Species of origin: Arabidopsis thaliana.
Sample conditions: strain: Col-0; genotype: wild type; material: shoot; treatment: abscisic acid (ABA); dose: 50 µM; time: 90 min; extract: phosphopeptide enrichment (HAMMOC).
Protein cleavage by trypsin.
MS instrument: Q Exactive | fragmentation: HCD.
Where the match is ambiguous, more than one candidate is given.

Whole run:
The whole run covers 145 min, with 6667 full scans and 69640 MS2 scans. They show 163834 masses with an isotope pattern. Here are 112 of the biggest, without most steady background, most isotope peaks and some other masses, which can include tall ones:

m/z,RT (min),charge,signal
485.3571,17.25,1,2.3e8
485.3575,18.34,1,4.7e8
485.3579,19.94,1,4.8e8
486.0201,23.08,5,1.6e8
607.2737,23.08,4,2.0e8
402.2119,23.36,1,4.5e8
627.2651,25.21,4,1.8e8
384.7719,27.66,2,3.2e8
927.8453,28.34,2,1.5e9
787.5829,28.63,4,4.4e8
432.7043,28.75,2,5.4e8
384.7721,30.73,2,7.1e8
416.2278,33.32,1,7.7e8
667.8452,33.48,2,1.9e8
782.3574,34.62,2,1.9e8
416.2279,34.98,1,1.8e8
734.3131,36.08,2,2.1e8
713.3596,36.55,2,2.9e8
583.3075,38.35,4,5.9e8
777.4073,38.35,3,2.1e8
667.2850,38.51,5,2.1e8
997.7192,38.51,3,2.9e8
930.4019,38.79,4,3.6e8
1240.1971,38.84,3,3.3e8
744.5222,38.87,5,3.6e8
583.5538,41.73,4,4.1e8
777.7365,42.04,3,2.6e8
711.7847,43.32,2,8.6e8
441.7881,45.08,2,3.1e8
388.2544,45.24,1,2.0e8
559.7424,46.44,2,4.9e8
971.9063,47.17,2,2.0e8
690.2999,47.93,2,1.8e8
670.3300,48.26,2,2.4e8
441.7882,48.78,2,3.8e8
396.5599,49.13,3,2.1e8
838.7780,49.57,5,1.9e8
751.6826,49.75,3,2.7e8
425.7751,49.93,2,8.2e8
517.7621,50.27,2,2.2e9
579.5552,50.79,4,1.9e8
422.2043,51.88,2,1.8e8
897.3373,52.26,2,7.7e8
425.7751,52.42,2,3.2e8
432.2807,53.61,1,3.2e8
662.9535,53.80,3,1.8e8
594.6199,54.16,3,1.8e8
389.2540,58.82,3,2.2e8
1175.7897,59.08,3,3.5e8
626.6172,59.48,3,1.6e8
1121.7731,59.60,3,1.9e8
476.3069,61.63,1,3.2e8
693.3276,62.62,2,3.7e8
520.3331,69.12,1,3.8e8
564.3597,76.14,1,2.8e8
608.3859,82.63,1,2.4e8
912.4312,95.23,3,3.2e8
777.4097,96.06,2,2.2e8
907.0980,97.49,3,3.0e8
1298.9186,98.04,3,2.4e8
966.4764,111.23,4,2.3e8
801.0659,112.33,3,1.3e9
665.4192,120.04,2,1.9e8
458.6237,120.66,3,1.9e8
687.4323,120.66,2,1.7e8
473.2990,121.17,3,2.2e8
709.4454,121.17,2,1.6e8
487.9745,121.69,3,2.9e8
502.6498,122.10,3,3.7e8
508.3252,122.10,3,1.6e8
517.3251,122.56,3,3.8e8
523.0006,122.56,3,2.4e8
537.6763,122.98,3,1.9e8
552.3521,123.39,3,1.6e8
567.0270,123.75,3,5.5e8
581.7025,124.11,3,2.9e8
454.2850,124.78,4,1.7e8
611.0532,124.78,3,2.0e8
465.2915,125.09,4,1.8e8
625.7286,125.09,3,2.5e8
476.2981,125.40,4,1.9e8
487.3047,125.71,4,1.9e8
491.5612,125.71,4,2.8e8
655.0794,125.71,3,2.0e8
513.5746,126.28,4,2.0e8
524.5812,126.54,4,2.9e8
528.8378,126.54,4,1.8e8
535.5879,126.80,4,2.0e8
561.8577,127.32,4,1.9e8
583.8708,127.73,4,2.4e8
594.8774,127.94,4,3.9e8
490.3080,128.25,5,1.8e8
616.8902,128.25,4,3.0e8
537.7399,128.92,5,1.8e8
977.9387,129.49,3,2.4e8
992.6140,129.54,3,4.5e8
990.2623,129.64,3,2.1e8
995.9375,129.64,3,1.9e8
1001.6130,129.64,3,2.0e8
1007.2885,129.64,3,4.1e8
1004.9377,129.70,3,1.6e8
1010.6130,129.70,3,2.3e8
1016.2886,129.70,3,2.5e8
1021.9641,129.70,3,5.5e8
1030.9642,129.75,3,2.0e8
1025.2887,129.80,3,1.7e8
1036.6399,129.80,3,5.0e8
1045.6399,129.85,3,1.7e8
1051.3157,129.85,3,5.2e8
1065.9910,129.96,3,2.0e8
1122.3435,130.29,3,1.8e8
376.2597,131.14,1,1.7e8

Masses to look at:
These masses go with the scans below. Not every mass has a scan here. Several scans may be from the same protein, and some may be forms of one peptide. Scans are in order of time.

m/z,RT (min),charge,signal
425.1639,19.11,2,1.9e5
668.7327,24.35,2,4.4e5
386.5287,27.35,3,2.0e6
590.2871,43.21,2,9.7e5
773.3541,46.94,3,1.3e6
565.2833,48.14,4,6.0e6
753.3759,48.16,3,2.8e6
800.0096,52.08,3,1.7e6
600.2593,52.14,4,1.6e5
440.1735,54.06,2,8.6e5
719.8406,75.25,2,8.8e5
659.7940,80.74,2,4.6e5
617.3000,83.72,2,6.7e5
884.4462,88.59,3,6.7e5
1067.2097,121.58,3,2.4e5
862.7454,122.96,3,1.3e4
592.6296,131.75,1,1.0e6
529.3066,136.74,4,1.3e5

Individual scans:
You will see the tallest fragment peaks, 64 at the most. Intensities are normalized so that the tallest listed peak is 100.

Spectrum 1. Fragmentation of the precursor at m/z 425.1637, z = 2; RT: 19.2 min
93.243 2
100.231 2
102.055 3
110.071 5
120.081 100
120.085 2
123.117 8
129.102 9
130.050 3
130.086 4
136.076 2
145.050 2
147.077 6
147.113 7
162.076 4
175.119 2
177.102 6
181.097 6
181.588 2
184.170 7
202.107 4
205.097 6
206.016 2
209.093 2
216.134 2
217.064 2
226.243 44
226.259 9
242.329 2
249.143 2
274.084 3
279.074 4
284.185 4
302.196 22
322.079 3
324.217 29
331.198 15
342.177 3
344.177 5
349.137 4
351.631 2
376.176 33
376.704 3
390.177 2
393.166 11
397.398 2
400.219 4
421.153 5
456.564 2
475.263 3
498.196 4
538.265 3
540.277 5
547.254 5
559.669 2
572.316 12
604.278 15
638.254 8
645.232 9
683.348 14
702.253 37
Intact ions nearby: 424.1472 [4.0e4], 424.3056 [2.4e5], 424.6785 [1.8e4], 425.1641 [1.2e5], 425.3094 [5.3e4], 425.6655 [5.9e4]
Fragment ions:
147.113 y1
331.198 y3
498.196 y4
645.232 y5
702.253 y6
351.631 y6(2+)
205.097 b2
129.102 y1-H2O
130.086 y1-NH3
216.134 y2-H2O
400.219 y4-H3PO4
547.254 y5-H3PO4
604.278 y6-H3PO4
638.254 y6-CH4SO
421.153 b4-H3PO4
177.102 a2
376.176 precursor-H3PO4(2+)
393.166 precursor-CH4SO(2+)
120.081 Imm-F
Matches:
1) FGM(ox)S(ph)PSK, almost certain
From: Cell division control protein 48 homolog A (CDC48A, P54609) (or a close relative)

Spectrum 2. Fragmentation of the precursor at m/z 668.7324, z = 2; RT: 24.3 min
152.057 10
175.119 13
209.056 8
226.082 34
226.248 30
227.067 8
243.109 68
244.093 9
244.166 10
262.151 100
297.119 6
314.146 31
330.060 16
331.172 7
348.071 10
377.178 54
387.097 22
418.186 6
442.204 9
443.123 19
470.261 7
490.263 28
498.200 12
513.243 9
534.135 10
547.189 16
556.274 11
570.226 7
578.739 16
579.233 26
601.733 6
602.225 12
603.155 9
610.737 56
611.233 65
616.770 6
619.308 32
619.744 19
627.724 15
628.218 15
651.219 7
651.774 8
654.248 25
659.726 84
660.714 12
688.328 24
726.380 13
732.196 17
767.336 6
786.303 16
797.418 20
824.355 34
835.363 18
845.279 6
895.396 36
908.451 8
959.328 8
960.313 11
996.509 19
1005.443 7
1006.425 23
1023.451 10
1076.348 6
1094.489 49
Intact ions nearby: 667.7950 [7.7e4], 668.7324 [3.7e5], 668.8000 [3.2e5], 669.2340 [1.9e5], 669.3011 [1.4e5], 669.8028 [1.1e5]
Fragment ions:
175.119 y1
262.151 y2
377.178 y3
490.263 y4
619.308 y5
786.303 y6
547.189 y8(2+)
244.093 b2
688.328 y6-H3PO4
835.363 y7-H3PO4
418.186 y7-H3PO4(2+)
1076.348 y8-NH3
498.200 y8-H3PO4(2+)
226.082 b2-H2O
227.067 b2-NH3
387.097 b3-NH3
534.135 b4-NH3
619.744 precursor-H3PO4(2+)
659.726 precursor-H2O(2+)
Matches:
1) QDC(cam)M(ox)S(ph)EIDSR, almost certain
From: Lysine-specific histone demethylase 1 homolog 3 (LDL3, F4JLS1)

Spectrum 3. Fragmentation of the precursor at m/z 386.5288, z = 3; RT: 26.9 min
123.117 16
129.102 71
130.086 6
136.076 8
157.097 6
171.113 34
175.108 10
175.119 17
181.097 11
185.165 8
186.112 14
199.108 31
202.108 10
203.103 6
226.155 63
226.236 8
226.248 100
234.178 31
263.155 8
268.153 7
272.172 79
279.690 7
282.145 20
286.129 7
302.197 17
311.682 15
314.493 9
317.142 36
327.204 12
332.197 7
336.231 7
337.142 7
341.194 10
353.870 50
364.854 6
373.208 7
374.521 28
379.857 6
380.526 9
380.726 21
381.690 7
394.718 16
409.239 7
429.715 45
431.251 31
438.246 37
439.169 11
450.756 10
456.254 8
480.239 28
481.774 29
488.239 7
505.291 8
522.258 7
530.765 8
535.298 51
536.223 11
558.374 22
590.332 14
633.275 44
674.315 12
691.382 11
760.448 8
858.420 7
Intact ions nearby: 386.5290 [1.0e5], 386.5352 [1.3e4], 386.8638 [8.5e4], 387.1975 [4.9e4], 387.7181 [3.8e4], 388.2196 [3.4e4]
Fragment ions: none
Matches: unassigned

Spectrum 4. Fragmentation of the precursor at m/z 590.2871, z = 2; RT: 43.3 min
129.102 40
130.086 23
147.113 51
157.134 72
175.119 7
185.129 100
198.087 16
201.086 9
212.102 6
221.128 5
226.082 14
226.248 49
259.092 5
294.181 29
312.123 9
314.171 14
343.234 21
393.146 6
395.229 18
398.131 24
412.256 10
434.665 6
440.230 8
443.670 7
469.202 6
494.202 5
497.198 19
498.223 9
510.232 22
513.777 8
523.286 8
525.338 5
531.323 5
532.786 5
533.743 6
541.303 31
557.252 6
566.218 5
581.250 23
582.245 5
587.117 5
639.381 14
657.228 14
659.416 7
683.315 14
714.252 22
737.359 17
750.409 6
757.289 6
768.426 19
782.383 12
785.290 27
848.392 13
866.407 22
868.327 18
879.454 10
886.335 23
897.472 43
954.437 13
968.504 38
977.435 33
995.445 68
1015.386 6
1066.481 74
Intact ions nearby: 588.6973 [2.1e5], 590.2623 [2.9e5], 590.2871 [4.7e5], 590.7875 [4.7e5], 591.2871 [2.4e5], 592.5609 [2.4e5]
Fragment ions:
147.113 y1
343.234 y3
510.232 y4
737.359 y6
866.407 y7
995.445 y8
498.223 y8(2+)
1066.481 y9
533.743 y9(2+)
185.129 b2
314.171 b3
557.252 b5
129.102 y1-H2O
130.086 y1-NH3
412.256 y4-H3PO4
525.338 y5-H3PO4
639.381 y6-H3PO4
768.426 y7-H3PO4
848.392 y7-H2O
897.472 y8-H3PO4
977.435 y8-H2O
968.504 y9-H3PO4
157.134 a2
541.303 precursor-H3PO4(2+)
201.086 int(AE)
259.092 int(EE)
Matches:
1) IAEENIS(ph)PVK, almost certain
From: Uncharacterized protein F22H5.2 (F22H5.2, Q9FRL7)

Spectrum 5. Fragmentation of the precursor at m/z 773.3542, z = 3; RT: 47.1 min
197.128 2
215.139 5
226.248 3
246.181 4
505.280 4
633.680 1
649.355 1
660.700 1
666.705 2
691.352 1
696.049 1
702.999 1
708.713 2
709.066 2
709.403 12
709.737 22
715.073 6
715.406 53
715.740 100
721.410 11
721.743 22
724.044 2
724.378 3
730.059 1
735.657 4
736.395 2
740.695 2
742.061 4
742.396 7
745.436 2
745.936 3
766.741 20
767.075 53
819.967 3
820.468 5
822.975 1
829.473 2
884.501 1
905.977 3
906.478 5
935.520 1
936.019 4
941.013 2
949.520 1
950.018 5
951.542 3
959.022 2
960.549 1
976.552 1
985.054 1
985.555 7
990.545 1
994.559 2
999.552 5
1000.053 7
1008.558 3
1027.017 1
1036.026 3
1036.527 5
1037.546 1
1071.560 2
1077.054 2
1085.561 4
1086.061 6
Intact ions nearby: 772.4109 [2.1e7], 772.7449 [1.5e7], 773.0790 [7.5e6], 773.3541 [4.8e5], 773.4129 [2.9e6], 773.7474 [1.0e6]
Fragment ions:
735.657 y19(3+)
740.695 precursor-H3PO4(3+)
Matches:
1) IPVDNYSQPSHSNELVSHS(ph)K, less likely
2) IPVDNYSQPSHSNELVS(ph)HSK, less likely
3) IPVDNYSQPSHS(ph)NELVSHSK, less likely
4) IPVDNYSQPS(ph)HSNELVSHSK, less likely
The doubt is over which residue is modified.
From: Lysine-specific histone demethylase 1 homolog 3 (LDL3, F4JLS1), if the peptide is right

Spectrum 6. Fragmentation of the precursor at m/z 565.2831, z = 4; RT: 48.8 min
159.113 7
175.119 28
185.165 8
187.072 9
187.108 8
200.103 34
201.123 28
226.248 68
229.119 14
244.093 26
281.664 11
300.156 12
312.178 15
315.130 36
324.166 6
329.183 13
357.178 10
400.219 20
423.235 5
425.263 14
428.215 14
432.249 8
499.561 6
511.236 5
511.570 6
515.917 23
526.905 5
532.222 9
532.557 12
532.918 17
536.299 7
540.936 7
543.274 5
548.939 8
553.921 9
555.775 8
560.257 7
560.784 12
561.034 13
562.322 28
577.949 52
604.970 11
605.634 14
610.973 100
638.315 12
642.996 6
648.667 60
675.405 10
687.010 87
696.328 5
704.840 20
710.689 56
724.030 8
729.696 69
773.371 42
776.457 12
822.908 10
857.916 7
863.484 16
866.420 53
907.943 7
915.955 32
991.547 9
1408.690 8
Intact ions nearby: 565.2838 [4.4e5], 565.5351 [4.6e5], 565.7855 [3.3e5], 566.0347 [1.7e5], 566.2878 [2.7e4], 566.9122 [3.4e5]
Fragment ions:
175.119 y1
312.178 y2
425.263 y3
562.322 y4
281.664 y4(2+)
675.405 y5
776.457 y6
863.484 y7
432.249 y7(2+)
991.547 y8
704.840 y11(2+)
773.371 y12(2+)
515.917 y12(3+)
822.908 y13(2+)
548.939 y13(3+)
866.420 y14(2+)
577.949 y14(3+)
915.955 y15(2+)
610.973 y15(3+)
648.667 y16(3+)
687.010 y17(3+)
710.689 y18(3+)
729.696 y19(3+)
200.103 b3
315.130 b4
428.215 b5
696.328 y11-NH3(2+)
857.916 y14-NH3(2+)
400.219 a5
560.784 precursor-H2O(4+)
159.113 int(VS-CO)
187.072 int(AD)
187.108 int(VS)
201.123 int(DI-CO)
229.119 int(DI)
244.093 int(GAD)
300.156 int(ADI)
324.166 int(SVH)
357.178 int(GADI)
423.235 int(VSVH)
561.034 precursor-H2O(4+)+i
Matches:
1) AGADIVSVHC(cam)EQQSTIHLHR, almost certain
From: Ribulose-5-phosphate-3-epimerase, chloroplastic (RPE, Q9SAU2)

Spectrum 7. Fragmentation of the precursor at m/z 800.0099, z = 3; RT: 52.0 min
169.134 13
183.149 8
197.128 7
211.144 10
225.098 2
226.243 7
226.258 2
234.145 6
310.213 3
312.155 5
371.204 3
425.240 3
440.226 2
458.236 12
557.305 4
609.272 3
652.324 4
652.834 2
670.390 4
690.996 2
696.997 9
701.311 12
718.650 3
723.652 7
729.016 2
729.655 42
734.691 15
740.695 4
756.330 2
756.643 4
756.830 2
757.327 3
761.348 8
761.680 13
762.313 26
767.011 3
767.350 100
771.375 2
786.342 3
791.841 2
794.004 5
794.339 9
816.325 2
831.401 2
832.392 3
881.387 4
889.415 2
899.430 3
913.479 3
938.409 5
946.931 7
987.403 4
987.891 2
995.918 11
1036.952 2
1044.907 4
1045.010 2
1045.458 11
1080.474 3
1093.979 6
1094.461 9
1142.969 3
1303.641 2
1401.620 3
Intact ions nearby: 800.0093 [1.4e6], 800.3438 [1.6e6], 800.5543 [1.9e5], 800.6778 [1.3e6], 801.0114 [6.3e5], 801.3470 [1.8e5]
Fragment ions:
234.145 y2
371.204 y3
458.236 y4
557.305 y5
670.390 y6
913.479 y8
1080.474 y9
609.272 y10(2+)
1401.620 y12
701.311 y12(2+)
987.403 y16(2+)
1044.907 y17(2+)
1142.969 y19(2+)
762.313 y19(3+)
211.144 b2
310.213 b3
425.240 b4
1094.461 b9
440.226 y4-H2O
1303.641 y12-H3PO4
652.324 y12-H3PO4(2+)
756.330 y13-H2O(2+)
756.830 y13-NH3(2+)
881.387 y15-H3PO4(2+)
938.409 y16-H3PO4(2+)
995.918 y17-H3PO4(2+)
1045.458 y18-H3PO4(2+)
1093.979 y19-H3PO4(2+)
771.375 b7-H3PO4
899.430 b8-H3PO4
183.149 a2
767.350 precursor-H3PO4(3+)
794.004 precursor-H2O(3+)
794.339 precursor-NH3(3+)
169.134 int(PV-CO)
197.128 int(PV)
225.098 int(SH)
312.155 int(PVD)
757.327 y13-NH3(2+)+i
Matches:
1) IPVDNYS(ph)QPSHS(ph)NELVSHSK, highly likely
From: Lysine-specific histone demethylase 1 homolog 3 (LDL3, F4JLS1)

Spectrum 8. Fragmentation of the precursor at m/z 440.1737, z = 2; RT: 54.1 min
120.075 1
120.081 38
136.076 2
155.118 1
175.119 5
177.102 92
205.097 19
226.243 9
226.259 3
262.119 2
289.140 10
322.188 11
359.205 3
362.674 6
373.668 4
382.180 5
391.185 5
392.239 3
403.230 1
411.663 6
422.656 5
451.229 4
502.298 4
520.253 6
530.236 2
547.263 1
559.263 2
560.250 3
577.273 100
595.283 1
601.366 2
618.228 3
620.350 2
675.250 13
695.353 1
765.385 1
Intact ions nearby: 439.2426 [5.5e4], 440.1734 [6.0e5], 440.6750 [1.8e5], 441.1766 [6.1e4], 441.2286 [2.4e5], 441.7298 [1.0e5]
Fragment ions:
175.119 y1
322.188 y2
451.229 y3
618.228 y4
675.250 y5
411.663 y6(2+)
205.097 b2
262.119 b3
520.253 y4-H3PO4
577.273 y5-H3PO4
289.140 y5-H3PO4(2+)
362.674 y6-H3PO4(2+)
177.102 a2
391.185 precursor-H3PO4(2+)
120.081 Imm-F
Matches:
1) GFGS(ph)EFR, almost certain
From: Cell division control protein 48 homolog A (CDC48A, P54609) (or a close relative)

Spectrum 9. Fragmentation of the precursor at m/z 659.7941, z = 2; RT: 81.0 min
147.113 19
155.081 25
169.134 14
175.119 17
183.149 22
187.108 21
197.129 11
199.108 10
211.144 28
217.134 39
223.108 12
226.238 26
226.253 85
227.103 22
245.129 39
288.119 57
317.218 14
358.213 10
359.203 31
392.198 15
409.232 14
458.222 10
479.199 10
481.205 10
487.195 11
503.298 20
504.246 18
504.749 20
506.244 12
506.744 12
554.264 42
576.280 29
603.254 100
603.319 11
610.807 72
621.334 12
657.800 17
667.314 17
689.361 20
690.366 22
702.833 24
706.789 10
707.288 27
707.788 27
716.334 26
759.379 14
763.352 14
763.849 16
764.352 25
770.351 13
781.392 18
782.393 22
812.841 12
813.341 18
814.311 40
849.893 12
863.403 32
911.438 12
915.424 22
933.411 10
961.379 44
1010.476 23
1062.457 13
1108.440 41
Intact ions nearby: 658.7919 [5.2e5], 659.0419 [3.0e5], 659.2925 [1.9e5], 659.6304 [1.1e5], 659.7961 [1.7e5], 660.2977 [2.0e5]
Fragment ions:
175.119 y1
359.203 y3
814.311 y7
961.379 y8
1108.440 y9
603.254 y10(2+)
211.144 b2
358.213 b3
716.334 y7-H3PO4
863.403 y8-H3PO4
1010.476 y9-H3PO4
554.264 y10-H3PO4(2+)
183.149 a2
610.807 precursor-H3PO4(2+)
392.198 int(PFF)
Matches:
1) IPFFSSNS(ph)PSR, more likely than not
2) IPFFSS(ph)NSPSR, less likely
The doubt is over which residue is modified.
From: Uncharacterized protein F22H5.2 (F22H5.2, Q9FRL7)

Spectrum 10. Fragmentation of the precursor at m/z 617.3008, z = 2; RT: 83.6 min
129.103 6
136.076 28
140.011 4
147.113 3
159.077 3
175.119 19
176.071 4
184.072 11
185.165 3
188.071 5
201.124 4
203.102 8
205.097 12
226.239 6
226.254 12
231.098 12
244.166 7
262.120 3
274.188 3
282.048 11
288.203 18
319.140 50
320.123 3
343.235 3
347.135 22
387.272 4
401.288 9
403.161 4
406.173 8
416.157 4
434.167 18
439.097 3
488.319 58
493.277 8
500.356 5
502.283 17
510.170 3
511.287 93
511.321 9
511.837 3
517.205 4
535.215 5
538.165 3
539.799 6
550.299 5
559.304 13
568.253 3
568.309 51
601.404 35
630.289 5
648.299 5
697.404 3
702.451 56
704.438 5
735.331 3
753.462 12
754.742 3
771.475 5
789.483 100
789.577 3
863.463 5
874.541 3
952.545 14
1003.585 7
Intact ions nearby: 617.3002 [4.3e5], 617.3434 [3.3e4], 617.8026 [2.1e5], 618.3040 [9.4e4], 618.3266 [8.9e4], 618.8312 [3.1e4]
Fragment ions:
175.119 y1
288.203 y2
401.288 y3
488.319 y4
601.404 y5
702.451 y6
789.483 y7
952.545 y8
282.048 b3
771.475 y7-H2O
511.287 y9-H3PO4(2+)
539.799 y10-H3PO4(2+)
184.072 b3-H3PO4
347.135 b4-H3PO4
434.167 b5-H3PO4
535.215 b6-H3PO4
648.299 b7-H3PO4
735.331 b8-H3PO4
568.309 precursor-H3PO4(2+)
201.124 int(LS)
136.076 Imm-Y
Matches:
1) GGS(ph)YSTLSILR, almost certain
From: Protein DEHYDRATION-INDUCED 19 homolog 3 (DI19-3, Q84J70)

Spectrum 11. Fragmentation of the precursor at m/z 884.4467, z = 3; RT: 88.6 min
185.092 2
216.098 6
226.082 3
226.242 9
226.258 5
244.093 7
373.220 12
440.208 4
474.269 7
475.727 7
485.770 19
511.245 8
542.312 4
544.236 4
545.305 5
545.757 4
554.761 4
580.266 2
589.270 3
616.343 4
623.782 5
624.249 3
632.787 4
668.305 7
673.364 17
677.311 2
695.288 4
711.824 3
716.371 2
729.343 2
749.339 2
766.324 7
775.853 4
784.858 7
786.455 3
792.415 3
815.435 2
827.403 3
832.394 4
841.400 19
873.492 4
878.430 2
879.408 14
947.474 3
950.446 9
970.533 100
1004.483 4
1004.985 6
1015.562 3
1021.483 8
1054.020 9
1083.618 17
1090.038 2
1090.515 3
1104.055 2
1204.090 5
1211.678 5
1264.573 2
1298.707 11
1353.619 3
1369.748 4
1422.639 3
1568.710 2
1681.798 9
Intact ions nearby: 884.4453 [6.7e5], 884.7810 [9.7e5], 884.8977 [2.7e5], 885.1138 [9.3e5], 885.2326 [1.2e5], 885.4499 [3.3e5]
Fragment ions:
373.220 y3
474.269 y4
545.305 y5
616.343 y6
673.364 y7
786.455 y8
970.533 y10
485.770 y10(2+)
1083.618 y11
542.312 y11(2+)
1211.678 y12
1298.707 y13
1369.748 y14
624.249 b5
695.288 b6
766.324 b7
879.408 b8
440.208 b8(2+)
950.446 b9
475.727 b9(2+)
1021.483 b10
511.245 b10(2+)
554.761 b11(2+)
1353.619 b14
677.311 b14(2+)
1568.710 b16
784.858 b16(2+)
1681.798 b17
841.400 b17(2+)
1054.020 b22(2+)
1090.515 b11-H2O
545.757 b11-H2O(2+)
589.270 b12-H2O(2+)
1264.573 b13-H2O
632.787 b13-H2O(2+)
668.305 b14-H2O(2+)
1422.639 b15-H2O
711.824 b15-H2O(2+)
775.853 b16-H2O(2+)
792.415 b17-H3PO4(2+)
832.394 b17-H2O(2+)
185.092 int(PS)
216.098 int(SQ)
Matches:
1) SRS(ph)NVAALAASSSASQLPSLGAATPTR, more likely than not
2) S(ph)RSNVAALAASSSASQLPSLGAATPTR, less likely
The doubt is over which residue is modified.
From: Uncharacterized protein F22H5.2 (F22H5.2, Q9FRL7)

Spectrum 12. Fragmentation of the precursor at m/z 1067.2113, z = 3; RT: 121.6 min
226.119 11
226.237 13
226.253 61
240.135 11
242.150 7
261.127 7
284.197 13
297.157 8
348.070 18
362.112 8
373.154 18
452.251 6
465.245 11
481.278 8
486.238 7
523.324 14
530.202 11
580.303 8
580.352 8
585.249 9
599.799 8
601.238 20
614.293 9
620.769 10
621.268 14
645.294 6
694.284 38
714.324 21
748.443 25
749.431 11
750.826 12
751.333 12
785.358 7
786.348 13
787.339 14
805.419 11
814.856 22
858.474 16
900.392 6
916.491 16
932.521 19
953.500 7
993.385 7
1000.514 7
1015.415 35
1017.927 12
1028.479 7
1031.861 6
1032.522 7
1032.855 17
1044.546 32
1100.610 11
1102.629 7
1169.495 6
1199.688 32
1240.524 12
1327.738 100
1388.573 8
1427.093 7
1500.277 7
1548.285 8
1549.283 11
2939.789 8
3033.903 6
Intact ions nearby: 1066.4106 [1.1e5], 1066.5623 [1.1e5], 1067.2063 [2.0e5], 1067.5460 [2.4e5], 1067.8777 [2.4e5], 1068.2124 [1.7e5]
Fragment ions:
858.474 y9
284.197 b3
523.324 b6
748.443 b9
932.521 b11
1100.610 b13
1199.688 b14
1327.738 b15
226.119 int(AGP)
240.135 int(PAA)
242.150 int(LAG)
297.157 int(PAAG)
362.112 int(PPS(ph))
373.154 int(PGAM(ox))
452.251 int(PSPAV)
465.245 int(PAAGPA)
486.238 int(PGAM(ox)L)
530.202 int(PPS(ph)PA)
601.238 int(PPS(ph)PAA)
Matches:
1) ALVPAAGPAPSPAVQPPS(ph)PAALADDPGAM(ox)LAGLL, highly likely
From: AP-2 complex subunit alpha-2 (ALPHAC-AD, Q8LPK4)

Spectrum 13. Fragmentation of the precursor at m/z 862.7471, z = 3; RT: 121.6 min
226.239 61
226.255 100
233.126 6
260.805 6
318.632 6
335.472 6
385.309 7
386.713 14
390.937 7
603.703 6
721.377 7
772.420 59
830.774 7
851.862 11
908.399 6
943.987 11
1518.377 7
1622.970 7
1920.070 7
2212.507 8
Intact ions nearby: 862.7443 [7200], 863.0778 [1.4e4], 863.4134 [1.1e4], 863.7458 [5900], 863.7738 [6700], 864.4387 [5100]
Fragment ions: none
Matches: no reliable match

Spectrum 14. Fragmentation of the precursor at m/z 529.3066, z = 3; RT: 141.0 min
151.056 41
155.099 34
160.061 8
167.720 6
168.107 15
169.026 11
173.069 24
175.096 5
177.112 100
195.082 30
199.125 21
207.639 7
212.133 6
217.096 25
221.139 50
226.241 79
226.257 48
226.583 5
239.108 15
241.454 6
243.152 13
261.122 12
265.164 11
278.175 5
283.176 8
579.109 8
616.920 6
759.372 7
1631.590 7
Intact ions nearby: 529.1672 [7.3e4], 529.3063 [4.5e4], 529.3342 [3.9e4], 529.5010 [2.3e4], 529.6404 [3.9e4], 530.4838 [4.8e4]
Fragment ions: none
Matches: none found

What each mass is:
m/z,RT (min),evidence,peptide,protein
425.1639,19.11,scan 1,FGM(ox)S(ph)PSK,CDC48A (or a close relative)
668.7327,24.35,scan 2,QDC(cam)M(ox)S(ph)EIDSR,LDL3
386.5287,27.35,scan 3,unknown,-
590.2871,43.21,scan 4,IAEENIS(ph)PVK,F22H5.2
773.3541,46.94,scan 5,IPVDNYSQPSHSNELVSHS(ph)K (only a guess),"LDL3, if the peptide is right"
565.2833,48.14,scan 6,AGADIVSVHC(cam)EQQSTIHLHR,RPE
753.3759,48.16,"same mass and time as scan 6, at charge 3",AGADIVSVHC(cam)EQQSTIHLHR,RPE
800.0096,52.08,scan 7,IPVDNYS(ph)QPSHS(ph)NELVSHSK,LDL3
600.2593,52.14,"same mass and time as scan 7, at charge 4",IPVDNYS(ph)QPSHS(ph)NELVSHSK,LDL3
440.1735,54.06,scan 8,GFGS(ph)EFR,CDC48A (or a close relative)
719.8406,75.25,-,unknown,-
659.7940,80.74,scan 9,IPFFSSNS(ph)PSR (site uncertain),F22H5.2
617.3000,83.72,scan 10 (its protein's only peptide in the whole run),GGS(ph)YSTLSILR,DI19-3 (rests on one peptide)
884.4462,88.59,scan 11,SRS(ph)NVAALAASSSASQLPSLGAATPTR (site uncertain),F22H5.2
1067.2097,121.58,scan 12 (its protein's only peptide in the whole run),ALVPAAGPAPSPAVQPPS(ph)PAALADDPGAM(ox)LAGLL,ALPHAC-AD (rests on one peptide)
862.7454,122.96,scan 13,unknown,-
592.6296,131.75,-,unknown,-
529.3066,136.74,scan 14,unknown,-

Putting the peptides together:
- Scans 1 and 8: 2 peptides of Cell division control protein 48 homolog A (CDC48A, P54609). These scans cover residues 509-515 and 771-777 of its 809 residues. Each could also come from a close relative.
- Scans 2 and 7: 2 peptides of Lysine-specific histone demethylase 1 homolog 3 (LDL3, F4JLS1). These scans cover residues 1392-1401 and 1423-1442 of its 1628 residues. Scan 5 may belong here too.
- Scans 4, 9 and 11: 3 peptides of Uncharacterized protein F22H5.2 (F22H5.2, Q9FRL7). These scans cover residues 8-18, 62-88 and 127-136 of its 593 residues.